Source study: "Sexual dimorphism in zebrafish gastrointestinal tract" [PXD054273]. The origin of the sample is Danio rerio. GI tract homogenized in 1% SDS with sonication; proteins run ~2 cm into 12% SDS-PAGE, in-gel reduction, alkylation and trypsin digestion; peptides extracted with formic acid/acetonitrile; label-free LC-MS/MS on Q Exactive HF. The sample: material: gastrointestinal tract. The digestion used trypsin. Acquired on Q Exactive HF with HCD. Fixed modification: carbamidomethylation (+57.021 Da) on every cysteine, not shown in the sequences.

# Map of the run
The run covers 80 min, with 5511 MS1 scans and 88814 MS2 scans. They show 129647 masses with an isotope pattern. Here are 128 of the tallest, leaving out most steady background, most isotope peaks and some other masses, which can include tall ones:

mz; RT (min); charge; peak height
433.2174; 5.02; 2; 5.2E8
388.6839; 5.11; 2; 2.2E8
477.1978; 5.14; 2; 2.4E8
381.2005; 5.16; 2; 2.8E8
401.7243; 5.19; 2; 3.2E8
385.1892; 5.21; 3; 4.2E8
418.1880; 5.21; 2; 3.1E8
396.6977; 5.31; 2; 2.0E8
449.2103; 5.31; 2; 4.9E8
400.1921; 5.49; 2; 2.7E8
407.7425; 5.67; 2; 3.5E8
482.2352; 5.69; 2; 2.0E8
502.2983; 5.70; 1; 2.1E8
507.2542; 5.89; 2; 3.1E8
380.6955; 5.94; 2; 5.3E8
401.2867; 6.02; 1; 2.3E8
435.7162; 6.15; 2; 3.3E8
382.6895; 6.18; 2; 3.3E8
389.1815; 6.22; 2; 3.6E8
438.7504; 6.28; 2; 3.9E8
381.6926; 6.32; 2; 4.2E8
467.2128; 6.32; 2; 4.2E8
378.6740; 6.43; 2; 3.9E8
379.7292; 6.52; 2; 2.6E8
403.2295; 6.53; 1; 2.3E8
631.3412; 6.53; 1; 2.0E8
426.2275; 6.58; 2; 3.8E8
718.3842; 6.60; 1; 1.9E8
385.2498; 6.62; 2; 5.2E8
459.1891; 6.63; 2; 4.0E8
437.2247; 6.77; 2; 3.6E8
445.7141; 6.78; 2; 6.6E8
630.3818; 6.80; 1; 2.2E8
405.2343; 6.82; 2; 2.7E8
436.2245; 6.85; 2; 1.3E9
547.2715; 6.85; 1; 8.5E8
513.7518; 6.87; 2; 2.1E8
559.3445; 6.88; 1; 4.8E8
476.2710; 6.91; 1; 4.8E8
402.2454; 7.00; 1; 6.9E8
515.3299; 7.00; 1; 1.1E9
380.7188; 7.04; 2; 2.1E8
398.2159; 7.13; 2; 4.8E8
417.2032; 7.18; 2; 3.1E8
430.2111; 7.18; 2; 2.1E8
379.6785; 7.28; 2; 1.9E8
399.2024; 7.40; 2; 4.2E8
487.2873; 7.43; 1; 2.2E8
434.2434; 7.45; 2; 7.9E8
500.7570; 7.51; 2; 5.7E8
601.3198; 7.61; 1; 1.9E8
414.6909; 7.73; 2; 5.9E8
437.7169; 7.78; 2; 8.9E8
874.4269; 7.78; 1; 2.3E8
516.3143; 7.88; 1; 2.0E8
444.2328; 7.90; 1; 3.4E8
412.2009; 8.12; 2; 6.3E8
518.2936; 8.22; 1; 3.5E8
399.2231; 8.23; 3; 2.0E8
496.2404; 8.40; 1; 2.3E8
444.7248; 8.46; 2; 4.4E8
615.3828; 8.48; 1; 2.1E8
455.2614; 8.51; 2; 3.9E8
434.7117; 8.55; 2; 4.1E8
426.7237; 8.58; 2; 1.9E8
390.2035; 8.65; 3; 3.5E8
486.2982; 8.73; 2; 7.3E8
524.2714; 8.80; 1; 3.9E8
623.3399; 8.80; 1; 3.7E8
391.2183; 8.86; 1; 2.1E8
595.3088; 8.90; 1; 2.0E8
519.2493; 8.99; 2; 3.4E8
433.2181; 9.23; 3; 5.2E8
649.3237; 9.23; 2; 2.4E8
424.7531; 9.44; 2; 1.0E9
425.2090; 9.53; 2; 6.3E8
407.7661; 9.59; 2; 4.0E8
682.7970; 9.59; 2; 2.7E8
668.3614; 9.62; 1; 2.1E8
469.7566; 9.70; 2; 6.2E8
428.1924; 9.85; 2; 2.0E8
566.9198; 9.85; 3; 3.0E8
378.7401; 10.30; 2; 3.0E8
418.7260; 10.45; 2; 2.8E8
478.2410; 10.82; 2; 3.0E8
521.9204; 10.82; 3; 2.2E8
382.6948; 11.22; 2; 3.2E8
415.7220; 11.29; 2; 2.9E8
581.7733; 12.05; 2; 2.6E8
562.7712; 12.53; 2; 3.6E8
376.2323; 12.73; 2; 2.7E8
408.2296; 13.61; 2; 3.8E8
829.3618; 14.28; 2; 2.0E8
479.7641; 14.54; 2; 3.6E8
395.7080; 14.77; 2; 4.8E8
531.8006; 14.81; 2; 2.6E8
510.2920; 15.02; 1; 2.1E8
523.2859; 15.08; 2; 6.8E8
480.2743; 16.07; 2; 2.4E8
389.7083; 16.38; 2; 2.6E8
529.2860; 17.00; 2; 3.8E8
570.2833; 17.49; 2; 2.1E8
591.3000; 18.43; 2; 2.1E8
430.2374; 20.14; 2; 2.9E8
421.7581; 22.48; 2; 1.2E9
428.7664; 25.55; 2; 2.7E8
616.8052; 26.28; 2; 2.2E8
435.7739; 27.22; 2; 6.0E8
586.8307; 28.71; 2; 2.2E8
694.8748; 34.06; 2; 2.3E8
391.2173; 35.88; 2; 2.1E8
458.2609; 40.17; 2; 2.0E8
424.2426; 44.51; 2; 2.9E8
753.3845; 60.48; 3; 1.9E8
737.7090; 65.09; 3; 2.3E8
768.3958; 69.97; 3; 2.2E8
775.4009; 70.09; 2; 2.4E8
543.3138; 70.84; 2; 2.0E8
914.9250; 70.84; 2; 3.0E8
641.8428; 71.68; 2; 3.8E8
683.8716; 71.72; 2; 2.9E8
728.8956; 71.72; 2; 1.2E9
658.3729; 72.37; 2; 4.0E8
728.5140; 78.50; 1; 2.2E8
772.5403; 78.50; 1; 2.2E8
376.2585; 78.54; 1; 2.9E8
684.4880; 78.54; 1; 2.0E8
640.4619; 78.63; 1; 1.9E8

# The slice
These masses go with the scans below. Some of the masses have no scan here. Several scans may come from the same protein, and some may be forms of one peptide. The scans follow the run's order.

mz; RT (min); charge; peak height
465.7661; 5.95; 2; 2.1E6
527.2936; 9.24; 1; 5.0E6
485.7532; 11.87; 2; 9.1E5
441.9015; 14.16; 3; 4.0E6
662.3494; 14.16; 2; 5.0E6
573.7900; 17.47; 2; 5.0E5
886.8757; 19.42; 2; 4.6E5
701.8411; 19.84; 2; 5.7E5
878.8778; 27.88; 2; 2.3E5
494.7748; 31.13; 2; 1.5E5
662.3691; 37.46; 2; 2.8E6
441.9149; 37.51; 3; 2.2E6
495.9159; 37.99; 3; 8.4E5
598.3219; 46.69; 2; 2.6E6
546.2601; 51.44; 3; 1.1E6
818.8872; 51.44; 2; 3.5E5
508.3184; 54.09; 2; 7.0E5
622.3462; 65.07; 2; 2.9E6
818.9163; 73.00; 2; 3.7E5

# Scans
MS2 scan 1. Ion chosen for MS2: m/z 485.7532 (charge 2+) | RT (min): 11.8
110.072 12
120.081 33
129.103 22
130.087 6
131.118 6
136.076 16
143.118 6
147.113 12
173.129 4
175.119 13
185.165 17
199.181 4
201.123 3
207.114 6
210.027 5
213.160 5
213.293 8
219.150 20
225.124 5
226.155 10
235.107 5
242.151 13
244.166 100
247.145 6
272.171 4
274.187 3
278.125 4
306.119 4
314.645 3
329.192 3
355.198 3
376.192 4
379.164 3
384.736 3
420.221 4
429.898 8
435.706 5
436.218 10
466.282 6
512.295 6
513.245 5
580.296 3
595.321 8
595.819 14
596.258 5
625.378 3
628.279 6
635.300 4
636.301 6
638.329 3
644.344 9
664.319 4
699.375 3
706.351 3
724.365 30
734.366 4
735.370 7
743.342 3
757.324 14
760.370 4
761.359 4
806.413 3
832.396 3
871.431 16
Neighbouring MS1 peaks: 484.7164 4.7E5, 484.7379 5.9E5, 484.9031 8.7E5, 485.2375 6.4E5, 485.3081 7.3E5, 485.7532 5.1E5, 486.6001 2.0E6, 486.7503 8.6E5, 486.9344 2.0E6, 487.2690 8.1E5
Matched peaks: 147.113 = y1, 466.282 = y3, 595.321 = y4, 724.365 = y5, 871.431 = y6, 436.218 = y6²⁺, 247.145 = b2, 376.192 = b3, 129.103 = y1-H2O, 130.087 = y1-NH3, 706.351 = y5-H2O, 219.150 = a2, 120.081 = imm F, 136.076 = imm Y
Candidate sequences:
1. VFEEYRK	very high, 99%
Protein: Annexin (anxa5b, Q803A1)

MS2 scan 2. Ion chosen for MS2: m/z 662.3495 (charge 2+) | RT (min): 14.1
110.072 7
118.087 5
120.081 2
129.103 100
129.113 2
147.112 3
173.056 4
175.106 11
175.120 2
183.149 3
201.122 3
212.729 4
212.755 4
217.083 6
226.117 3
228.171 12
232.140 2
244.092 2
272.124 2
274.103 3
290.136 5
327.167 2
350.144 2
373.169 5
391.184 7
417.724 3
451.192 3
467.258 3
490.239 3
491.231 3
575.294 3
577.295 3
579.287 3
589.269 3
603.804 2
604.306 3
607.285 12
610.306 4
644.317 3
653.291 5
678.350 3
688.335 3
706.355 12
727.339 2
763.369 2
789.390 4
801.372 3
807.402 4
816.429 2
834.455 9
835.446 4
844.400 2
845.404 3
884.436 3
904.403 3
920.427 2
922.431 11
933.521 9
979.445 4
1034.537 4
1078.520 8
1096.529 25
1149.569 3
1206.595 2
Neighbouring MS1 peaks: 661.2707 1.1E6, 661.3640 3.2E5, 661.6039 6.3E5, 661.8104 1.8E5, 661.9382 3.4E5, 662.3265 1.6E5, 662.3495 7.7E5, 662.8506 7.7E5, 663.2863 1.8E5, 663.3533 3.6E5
Matched peaks: 118.087 = y1, 175.106 = y2, 290.136 = y3, 391.184 = y4, 490.239 = y5, 884.436 = y9, 1096.529 = y11, 228.171 = b2, 577.295 = b5, 678.350 = b6, 834.455 = b8, 417.724 = b8²⁺, 933.521 = b9, 467.258 = b9²⁺, 1034.537 = b10, 1149.569 = b11, 575.294 = b11²⁺, 1206.595 = b12, 603.804 = b12²⁺, 272.124 = y3-H2O, 373.169 = y4-H2O, 491.231 = y10-H2O²⁺, 1078.520 = y11-H2O, 604.306 = y12-NH3²⁺, 816.429 = b8-H2O, 274.103 = internal TDG, 350.144 = internal PDH, 451.192 = internal PDHT, 110.072 = imm H
Candidate sequences:
1. VKPDHTGVVTDGV	very high, 99%
Protein: Electron transfer flavoprotein subunit beta (etfb, Q7ZV76)

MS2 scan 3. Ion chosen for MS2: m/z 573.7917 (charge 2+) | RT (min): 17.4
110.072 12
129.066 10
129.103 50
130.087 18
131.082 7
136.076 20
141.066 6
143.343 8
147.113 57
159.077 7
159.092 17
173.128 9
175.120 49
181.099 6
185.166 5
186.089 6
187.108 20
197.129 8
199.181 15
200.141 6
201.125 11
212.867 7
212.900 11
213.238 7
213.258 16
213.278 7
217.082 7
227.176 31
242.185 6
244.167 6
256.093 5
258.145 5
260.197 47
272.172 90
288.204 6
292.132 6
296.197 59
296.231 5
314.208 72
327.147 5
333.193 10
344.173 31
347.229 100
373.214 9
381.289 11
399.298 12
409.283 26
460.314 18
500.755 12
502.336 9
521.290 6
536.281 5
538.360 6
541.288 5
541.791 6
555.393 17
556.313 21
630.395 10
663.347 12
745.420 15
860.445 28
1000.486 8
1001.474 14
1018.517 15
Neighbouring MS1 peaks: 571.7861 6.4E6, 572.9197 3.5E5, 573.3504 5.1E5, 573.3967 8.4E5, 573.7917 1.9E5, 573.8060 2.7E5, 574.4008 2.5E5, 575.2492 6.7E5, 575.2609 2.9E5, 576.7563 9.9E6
Matched peaks: 175.120 = y1, 288.204 = y2, 502.336 = y4, 630.395 = y5, 745.420 = y6, 373.214 = y6²⁺, 860.445 = y7, 1018.517 = y9, 129.066 = b2, 186.089 = b3, 500.755 = y9-H2O²⁺, 536.281 = y10-H2O²⁺
Candidate sequences:
1. GAGTDDQTLIR	very high, 99%
Protein: Annexin (anxa5b, Q803A1)

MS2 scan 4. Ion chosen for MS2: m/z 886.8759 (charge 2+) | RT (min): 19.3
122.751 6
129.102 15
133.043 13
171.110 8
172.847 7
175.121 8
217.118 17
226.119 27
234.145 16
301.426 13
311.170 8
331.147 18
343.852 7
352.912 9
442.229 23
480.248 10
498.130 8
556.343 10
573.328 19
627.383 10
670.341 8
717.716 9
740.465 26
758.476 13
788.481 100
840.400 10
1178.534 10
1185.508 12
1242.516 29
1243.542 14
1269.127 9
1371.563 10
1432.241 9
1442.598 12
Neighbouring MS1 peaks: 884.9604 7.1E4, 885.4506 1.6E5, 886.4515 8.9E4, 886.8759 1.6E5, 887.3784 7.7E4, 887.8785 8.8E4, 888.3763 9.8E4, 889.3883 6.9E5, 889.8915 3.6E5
Matched peaks: 234.145 = y2, 480.248 = y4, 840.400 = y7, 1185.508 = y11, 1242.516 = y12, 1371.563 = y13, 1442.598 = y14, 171.110 = b2, 331.147 = b3, 129.102 = y1-H2O, 217.118 = y2-NH3, 1178.534 = y12-CH4SO, 133.043 = imm C(cam)
Candidate sequences:
1. LGCAEGGCGACTVM(ox)VSK	very high, 99%
Protein: Xanthine dehydrogenase/oxidase (xdh, E7F022)

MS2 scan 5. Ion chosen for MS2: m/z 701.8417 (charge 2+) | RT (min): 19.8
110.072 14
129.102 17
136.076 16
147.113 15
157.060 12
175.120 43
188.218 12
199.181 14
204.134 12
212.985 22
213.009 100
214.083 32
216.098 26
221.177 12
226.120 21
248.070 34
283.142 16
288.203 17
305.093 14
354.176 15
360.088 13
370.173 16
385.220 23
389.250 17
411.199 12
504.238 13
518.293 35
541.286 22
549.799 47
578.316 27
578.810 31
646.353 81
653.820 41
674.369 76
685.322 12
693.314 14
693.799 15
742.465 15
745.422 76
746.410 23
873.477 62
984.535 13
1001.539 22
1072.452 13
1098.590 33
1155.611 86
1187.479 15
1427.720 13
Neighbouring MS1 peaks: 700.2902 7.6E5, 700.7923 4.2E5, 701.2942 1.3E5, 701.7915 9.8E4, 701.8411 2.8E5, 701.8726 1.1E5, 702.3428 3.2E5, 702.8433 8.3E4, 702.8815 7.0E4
Matched peaks: 175.120 = y1, 288.203 = y2, 389.250 = y3, 518.293 = y4, 646.353 = y5, 745.422 = y6, 873.477 = y7, 1001.539 = y8, 1098.590 = y9, 549.799 = y9²⁺, 1155.611 = y10, 578.316 = y10²⁺, 248.070 = b2, 305.093 = b3, 541.286 = y9-NH3²⁺, 226.120 = internal PQ, 283.142 = internal GPQ, 354.176 = internal PQQ, 411.199 = internal GPQQ
Candidate sequences:
1. SCGPQQVQETIR	very high, 99%
Protein: Electron transfer flavoprotein subunit beta (etfb, Q7ZV76)

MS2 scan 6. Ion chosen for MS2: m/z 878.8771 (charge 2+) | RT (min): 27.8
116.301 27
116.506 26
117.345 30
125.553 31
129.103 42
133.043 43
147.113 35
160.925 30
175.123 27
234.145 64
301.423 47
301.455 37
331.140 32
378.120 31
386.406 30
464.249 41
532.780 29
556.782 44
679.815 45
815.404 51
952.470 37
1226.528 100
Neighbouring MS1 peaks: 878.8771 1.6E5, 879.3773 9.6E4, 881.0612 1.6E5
Against scan 4, the neutral mass is about 16.00 Da lighter. Shared peaks include scan 4's b3 and y2. Moved by the same mass: scan 4's y4 to 464.249, y12 to 1226.528.
Matched peaks: 147.113 = y1, 234.145 = y2, 464.249 = y4, 952.470 = y9, 1226.528 = y12, 331.140 = b3, 129.103 = y1-H2O, 133.043 = imm C(cam)
Candidate sequences:
1. LGCAEGGCGACTVMVSK	high, 90%
Protein: Xanthine dehydrogenase/oxidase (xdh, E7F022)

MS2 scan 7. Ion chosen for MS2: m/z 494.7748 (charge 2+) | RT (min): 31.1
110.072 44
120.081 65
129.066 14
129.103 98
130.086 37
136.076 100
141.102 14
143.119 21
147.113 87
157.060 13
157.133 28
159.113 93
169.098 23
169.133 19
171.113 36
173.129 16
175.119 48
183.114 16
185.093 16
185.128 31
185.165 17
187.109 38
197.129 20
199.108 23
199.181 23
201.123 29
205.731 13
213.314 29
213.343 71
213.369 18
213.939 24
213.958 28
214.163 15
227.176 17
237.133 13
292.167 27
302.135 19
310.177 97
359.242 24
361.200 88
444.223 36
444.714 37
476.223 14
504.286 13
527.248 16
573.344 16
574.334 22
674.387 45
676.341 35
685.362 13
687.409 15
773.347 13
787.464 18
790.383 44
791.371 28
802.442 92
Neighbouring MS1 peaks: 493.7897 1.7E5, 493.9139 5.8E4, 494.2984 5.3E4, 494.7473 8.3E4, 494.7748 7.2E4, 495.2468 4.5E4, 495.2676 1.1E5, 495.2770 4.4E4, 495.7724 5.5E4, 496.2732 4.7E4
Matched peaks: 175.119 = y1, 359.242 = y3, 574.334 = y5, 687.409 = y6, 802.442 = y7, 187.109 = b2, 302.135 = b3, 169.098 = b2-H2O, 159.113 = a2
Candidate sequences:
1. SVDINTLAR	very high, 98%
Protein: Uncharacterized protein (LOC110437941, A0A8M9NYX3)

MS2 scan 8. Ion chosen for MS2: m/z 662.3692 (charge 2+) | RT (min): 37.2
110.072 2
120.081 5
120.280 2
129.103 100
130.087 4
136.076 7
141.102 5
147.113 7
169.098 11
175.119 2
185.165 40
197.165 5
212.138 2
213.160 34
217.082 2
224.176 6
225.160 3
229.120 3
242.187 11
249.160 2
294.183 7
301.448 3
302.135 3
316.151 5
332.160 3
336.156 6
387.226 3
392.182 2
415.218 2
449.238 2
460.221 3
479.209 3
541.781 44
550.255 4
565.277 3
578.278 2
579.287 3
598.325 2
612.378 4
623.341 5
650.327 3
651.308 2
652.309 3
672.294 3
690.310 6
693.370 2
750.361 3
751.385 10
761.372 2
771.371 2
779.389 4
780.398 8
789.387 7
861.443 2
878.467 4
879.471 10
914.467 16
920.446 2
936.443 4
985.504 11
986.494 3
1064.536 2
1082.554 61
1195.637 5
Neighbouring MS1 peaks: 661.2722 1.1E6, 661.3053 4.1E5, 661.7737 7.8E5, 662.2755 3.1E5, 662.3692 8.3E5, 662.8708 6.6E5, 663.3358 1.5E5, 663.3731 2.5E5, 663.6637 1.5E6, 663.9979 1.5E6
Matched peaks: 147.113 = y1, 294.183 = y2, 623.341 = y5, 914.467 = y7, 985.504 = y8, 1082.554 = y9, 541.781 = y9²⁺, 1195.637 = y10, 598.325 = y10²⁺, 242.187 = b2, 129.103 = y1-H2O, 130.087 = y1-NH3, 1064.536 = y9-H2O, 224.176 = b2-H2O, 225.160 = b2-NH3, 332.160 = internal PAY, 460.221 = internal PAYQ, 690.310 = internal PAYQTE, 120.081 = imm F, 136.076 = imm Y
Candidate sequences:
1. KLPAYQTEVFK	very high, 99%
Protein: Xanthine dehydrogenase/oxidase (xdh, E7F022)

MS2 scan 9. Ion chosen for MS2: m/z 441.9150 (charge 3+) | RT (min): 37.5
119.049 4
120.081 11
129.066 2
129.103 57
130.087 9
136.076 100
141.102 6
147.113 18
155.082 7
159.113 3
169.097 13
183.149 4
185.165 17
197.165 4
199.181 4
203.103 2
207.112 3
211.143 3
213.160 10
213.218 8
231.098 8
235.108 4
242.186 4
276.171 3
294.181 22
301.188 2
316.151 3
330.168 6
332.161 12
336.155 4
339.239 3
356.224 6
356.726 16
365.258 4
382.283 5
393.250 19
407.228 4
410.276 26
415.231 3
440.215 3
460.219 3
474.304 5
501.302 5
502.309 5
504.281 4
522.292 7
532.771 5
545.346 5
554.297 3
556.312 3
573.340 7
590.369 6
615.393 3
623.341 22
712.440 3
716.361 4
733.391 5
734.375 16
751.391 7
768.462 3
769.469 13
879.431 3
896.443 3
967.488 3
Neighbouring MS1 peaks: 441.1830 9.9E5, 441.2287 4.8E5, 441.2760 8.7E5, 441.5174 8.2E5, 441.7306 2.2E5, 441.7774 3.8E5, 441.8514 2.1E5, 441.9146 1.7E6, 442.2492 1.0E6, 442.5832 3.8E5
Same neutral mass as scan 8, in a different charge state and at about the same time. Shared peaks include scan 8's b2, y1, y2 and y5.
Matched peaks: 147.113 = y1, 294.181 = y2, 393.250 = y3, 522.292 = y4, 623.341 = y5, 242.186 = b2, 339.239 = b3, 410.276 = b4, 573.340 = b5, 129.103 = y1-H2O, 130.087 = y1-NH3, 276.171 = y2-H2O, 504.281 = y4-H2O, 733.391 = y6-H2O, 734.375 = y6-NH3, 896.443 = y7-H2O, 967.488 = y8-H2O, 532.771 = y9-H2O²⁺, 556.312 = b5-NH3, 382.283 = a4, 545.346 = a5, 141.102 = internal PA-CO, 169.097 = internal PA, 183.149 = internal LP-CO, 203.103 = internal TE-CO, 207.112 = internal AY-CO, 211.143 = internal LP, 231.098 = internal TE, 235.108 = internal AY, 330.168 = internal TEV, 332.161 = internal PAY, 460.219 = internal PAYQ, 120.081 = imm F, 136.076 = imm Y
Candidate sequences:
1. KLPAYQTEVFK	very high, 99%
Protein: Xanthine dehydrogenase/oxidase (xdh, E7F022)

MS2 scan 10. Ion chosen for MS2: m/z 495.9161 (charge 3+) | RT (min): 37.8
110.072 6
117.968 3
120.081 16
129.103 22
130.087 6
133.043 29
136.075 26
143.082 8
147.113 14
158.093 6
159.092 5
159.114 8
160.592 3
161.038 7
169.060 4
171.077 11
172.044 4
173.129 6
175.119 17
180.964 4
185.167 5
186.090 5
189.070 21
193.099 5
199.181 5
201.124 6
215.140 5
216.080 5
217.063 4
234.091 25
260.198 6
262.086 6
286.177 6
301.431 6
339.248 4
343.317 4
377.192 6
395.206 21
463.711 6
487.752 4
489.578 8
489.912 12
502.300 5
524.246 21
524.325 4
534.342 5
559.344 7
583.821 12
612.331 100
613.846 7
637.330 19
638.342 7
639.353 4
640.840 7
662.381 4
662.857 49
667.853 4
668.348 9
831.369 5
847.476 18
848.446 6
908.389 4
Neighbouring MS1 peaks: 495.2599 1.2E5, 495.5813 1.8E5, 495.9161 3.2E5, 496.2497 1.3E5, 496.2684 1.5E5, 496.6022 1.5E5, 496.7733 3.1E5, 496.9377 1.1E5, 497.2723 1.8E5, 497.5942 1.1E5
Matched peaks: 175.119 = y1, 395.206 = y3, 524.246 = y4, 637.330 = y5, 847.476 = y7, 583.821 = y9²⁺, 612.331 = y10²⁺, 662.857 = y11²⁺, 262.086 = b2, 158.093 = y1-NH3, 377.192 = y3-H2O, 133.043 = a1, 234.091 = a2, 489.578 = precursor-H2O³⁺, 489.912 = precursor-NH3³⁺, 136.075 = imm Y
Candidate sequences:
1. CTGYRPILEGYR at M+1	very high, 99%
Protein: Xanthine dehydrogenase/oxidase (xdh, E7F022)

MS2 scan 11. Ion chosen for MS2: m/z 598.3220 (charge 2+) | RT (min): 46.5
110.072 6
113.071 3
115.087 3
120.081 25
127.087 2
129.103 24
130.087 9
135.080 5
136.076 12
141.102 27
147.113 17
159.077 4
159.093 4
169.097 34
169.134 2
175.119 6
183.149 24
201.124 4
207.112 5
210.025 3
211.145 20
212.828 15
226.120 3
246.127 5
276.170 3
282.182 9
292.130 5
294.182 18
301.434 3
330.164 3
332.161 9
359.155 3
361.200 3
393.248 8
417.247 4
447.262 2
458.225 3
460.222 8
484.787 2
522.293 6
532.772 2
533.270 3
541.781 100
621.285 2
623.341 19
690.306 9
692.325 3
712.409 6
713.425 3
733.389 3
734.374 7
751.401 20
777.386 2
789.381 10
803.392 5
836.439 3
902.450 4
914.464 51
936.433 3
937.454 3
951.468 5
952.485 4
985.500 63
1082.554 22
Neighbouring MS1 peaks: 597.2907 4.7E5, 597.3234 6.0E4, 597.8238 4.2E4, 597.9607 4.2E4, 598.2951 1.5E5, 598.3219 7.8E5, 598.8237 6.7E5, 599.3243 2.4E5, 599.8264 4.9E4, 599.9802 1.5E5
Relative to scan 9, the neutral mass is about 128.09 Da lighter. The peaks in common include that scan's y1, y2, y3, y4 and y5. Shifted by that mass: scan 9's b3 to 211.145 (b2 here), b4 to 282.182 (b3 here).
Matched peaks: 147.113 = y1, 294.182 = y2, 393.248 = y3, 522.293 = y4, 623.341 = y5, 751.401 = y6, 914.464 = y7, 985.500 = y8, 1082.554 = y9, 541.781 = y9²⁺, 211.145 = b2, 282.182 = b3, 803.392 = b7, 129.103 = y1-H2O, 130.087 = y1-NH3, 276.170 = y2-H2O, 733.389 = y6-H2O, 734.374 = y6-NH3, 532.772 = y9-H2O²⁺, 533.270 = y9-NH3²⁺, 183.149 = a2, 141.102 = internal PA-CO, 169.097 = internal PA, 292.130 = internal YQ, 330.164 = internal TEV, 332.161 = internal PAY, 359.155 = internal QTE, 458.225 = internal QTEV, 460.222 = internal PAYQ, 690.306 = internal PAYQTE, 120.081 = imm F, 136.076 = imm Y
Candidate sequences:
1. LPAYQTEVFK	very high, 99%
Protein: Xanthine dehydrogenase/oxidase (xdh, E7F022)

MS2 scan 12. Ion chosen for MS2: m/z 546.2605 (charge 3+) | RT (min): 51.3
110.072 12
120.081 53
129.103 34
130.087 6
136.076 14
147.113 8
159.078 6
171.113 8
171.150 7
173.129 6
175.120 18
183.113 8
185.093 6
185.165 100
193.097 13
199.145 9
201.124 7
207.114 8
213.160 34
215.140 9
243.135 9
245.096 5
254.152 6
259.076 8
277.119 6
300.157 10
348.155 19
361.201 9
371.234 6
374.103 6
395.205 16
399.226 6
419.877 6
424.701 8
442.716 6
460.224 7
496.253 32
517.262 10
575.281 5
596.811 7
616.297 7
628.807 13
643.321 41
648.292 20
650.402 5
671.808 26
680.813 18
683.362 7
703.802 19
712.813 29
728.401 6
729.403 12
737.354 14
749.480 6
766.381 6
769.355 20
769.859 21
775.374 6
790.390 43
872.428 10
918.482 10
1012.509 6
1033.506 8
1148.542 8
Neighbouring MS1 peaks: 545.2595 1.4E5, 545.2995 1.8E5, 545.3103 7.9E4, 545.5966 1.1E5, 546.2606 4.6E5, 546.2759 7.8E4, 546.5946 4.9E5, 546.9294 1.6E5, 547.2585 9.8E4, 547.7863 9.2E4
Matched peaks: 175.120 = y1, 395.205 = y3, 496.253 = y4, 643.321 = y5, 790.390 = y6, 918.482 = y7, 1033.506 = y8, 517.262 = y8²⁺, 1148.542 = y9, 648.292 = y10²⁺, 712.813 = y11²⁺, 769.355 = y12²⁺, 213.160 = b2, 616.297 = y10-CH4SO²⁺, 680.813 = y11-CH4SO²⁺, 703.802 = y11-H2O²⁺, 737.354 = y12-CH4SO²⁺, 185.165 = a2, 159.078 = internal TG, 215.140 = internal LE-CO, 243.135 = internal LE, 120.081 = imm F, 136.076 = imm Y, 769.859 = y12²⁺ isotope
Candidate sequences:
1. VLEM(ox)DDKFFTGYR	very high, 99%
Protein: Xanthine dehydrogenase/oxidase (xdh, E7F022)

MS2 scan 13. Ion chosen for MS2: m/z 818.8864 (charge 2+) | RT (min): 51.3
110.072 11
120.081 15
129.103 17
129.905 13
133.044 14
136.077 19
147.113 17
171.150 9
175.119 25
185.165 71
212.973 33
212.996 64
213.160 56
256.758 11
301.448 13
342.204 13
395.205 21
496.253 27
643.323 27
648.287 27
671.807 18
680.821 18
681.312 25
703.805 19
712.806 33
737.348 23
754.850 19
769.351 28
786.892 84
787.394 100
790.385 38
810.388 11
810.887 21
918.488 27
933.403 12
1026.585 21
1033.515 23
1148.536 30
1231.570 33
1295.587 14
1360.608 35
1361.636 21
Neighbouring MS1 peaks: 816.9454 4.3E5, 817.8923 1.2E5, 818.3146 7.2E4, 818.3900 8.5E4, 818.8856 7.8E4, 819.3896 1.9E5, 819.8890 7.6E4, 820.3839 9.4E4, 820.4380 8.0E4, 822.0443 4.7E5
The same neutral mass as scan 12, at another charge and at about the same time. Recurring here: scan 12's y5, y6, y7, y8, y9, y10²⁺, y11²⁺ and y12²⁺.
Matched peaks: 175.119 = y1, 395.205 = y3, 496.253 = y4, 643.323 = y5, 790.385 = y6, 918.488 = y7, 1033.515 = y8, 1148.536 = y9, 1295.587 = y10, 648.287 = y10²⁺, 712.806 = y11²⁺, 769.351 = y12²⁺, 213.160 = b2, 342.204 = b3, 1231.570 = y10-CH4SO, 703.805 = y11-H2O²⁺, 185.165 = a2, 786.892 = precursor-CH4SO²⁺, 810.388 = precursor-NH3²⁺, 120.081 = imm F, 136.077 = imm Y, 787.394 = precursor-CH4SO²⁺ isotope, 810.887 = precursor-NH3²⁺ isotope
Candidate sequences:
1. VLEM(ox)DDKFFTGYR	very high, 99%
Protein: Xanthine dehydrogenase/oxidase (xdh, E7F022)

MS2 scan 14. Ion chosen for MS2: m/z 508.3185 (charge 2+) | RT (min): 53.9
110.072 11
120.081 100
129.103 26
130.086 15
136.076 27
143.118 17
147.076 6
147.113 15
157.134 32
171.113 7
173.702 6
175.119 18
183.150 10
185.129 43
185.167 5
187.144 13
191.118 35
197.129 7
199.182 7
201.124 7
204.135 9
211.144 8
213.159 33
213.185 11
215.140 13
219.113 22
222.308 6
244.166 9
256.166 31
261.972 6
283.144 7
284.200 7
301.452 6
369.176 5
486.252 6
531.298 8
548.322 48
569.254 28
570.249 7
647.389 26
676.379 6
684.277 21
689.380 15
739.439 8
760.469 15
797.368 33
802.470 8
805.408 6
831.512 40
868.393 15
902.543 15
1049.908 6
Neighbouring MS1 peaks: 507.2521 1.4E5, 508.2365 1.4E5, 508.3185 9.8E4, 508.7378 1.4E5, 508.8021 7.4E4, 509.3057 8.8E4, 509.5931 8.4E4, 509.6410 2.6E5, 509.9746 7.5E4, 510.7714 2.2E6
Matched peaks: 175.119 = y1, 548.322 = y4, 647.389 = y5, 760.469 = y6, 831.512 = y7, 902.543 = y8, 185.129 = b2, 256.166 = b3, 531.298 = y4-NH3, 157.134 = a2, 284.200 = internal AIV, 136.076 = imm Y
Candidate sequences:
1. IAAIVPLYR	high, 95%
Protein: Uncharacterized protein (LOC110437941, A0A8M9NYX3)

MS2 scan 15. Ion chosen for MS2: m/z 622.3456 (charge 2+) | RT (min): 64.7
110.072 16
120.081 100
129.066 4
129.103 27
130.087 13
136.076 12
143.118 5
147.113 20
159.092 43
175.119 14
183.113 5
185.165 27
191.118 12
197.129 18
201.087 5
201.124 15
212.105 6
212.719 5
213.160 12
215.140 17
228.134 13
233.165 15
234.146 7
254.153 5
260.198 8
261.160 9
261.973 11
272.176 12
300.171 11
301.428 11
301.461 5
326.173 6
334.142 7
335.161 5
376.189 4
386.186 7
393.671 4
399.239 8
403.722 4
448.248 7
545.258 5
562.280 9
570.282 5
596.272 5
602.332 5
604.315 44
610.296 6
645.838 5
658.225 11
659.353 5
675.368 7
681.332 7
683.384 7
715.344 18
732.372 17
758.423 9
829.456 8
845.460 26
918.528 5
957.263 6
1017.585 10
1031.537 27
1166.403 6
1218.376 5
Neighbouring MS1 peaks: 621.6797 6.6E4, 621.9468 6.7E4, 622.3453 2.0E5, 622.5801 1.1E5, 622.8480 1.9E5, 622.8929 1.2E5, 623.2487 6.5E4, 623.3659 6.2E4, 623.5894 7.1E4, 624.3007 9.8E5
Matched peaks: 147.113 = y1, 260.198 = y2, 604.315 = y5, 732.372 = y6, 845.460 = y7, 1031.537 = y8, 213.160 = b2, 399.239 = b3, 129.103 = y1-H2O, 130.087 = y1-NH3, 715.344 = y6-NH3, 185.165 = a2, 159.092 = imm W
Candidate sequences:
1. VLWIQPCSLK	very high, 99%
Protein: Xanthine dehydrogenase/oxidase (xdh, E7F022)

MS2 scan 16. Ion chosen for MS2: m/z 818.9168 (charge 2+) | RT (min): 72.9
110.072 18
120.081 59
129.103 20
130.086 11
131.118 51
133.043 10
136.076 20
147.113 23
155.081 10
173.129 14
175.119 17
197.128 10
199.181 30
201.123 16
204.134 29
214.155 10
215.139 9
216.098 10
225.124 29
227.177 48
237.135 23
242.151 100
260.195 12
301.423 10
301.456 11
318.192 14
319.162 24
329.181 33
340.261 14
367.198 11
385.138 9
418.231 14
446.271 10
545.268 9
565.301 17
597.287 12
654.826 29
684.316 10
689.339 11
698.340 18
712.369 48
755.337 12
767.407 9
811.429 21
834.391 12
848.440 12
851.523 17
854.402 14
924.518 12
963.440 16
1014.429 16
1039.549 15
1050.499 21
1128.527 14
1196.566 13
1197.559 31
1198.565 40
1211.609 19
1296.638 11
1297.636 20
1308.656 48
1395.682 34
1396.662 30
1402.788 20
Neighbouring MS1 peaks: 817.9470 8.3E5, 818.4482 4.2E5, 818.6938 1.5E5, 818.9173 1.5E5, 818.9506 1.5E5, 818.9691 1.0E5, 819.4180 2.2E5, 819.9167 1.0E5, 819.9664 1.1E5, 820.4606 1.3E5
Matched peaks: 147.113 = y1, 204.134 = y2, 319.162 = y3, 418.231 = y4, 565.301 = y5, 712.369 = y6, 811.429 = y7, 924.518 = y8, 1039.549 = y9, 1211.609 = y11, 1308.656 = y12, 654.826 = y12²⁺, 1395.682 = y13, 698.340 = y13²⁺, 242.151 = b2, 329.181 = b3, 129.103 = y1-H2O, 130.086 = y1-NH3, 597.287 = y11-H2O²⁺, 689.339 = y13-H2O²⁺, 225.124 = b2-NH3, 214.155 = a2, 155.081 = internal PG, 216.098 = internal QS, 385.138 = internal PGDD, 120.081 = imm F
Candidate sequences:
1. LQSPGDDLVFFVN(deam)GK	very high, 99%
Protein: Xanthine dehydrogenase/oxidase (xdh, E7F022)

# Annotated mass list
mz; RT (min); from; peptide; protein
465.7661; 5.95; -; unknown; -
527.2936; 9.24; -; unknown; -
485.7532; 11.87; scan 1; VFEEYRK; anxa5b
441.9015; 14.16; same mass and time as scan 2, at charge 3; VKPDHTGVVTDGV; etfb
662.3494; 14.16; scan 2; VKPDHTGVVTDGV; etfb
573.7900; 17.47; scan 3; GAGTDDQTLIR; anxa5b
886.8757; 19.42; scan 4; LGCAEGGCGACTVM(ox)VSK; xdh
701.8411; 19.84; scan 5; SCGPQQVQETIR; etfb
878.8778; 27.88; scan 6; LGCAEGGCGACTVMVSK; xdh
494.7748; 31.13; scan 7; SVDINTLAR; Uncharacterized protein (A0A8M9NYX3)
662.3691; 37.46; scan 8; KLPAYQTEVFK; xdh
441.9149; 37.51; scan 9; KLPAYQTEVFK; xdh
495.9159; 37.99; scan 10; CTGYRPILEGYR at M+1; xdh
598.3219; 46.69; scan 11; LPAYQTEVFK; xdh
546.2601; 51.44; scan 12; VLEM(ox)DDKFFTGYR; xdh
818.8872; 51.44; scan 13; VLEM(ox)DDKFFTGYR; xdh
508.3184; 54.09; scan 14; IAAIVPLYR; Uncharacterized protein (A0A8M9NYX3)
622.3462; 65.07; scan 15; VLWIQPCSLK; xdh
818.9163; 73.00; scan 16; LQSPGDDLVFFVN(deam)GK; xdh

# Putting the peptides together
- Scans 1 and 3: 2 peptides of Annexin (anxa5b, Q803A1). These scans cover residues 205-211 and 257-267 of its 317 residues.
- Scans 2 and 5: 2 peptides of Electron transfer flavoprotein subunit beta (etfb, Q7ZV76). These scans cover residues 21-33 and 64-75 of its 254 residues.
- Scans 4, 6, 8, 9, 10, 11, 12, 13, 15 and 16: 7 peptides of Xanthine dehydrogenase/oxidase (xdh, E7F022). These scans cover residues 12-26, 54-70, 163-174, 251-260, 335-345 and 399-411 of its 1351 residues.
- Scans 7 and 14: 2 peptides of Uncharacterized protein (LOC110437941, A0A8M9NYX3). These scans cover residues 45-53 and 226-234 of its 266 residues.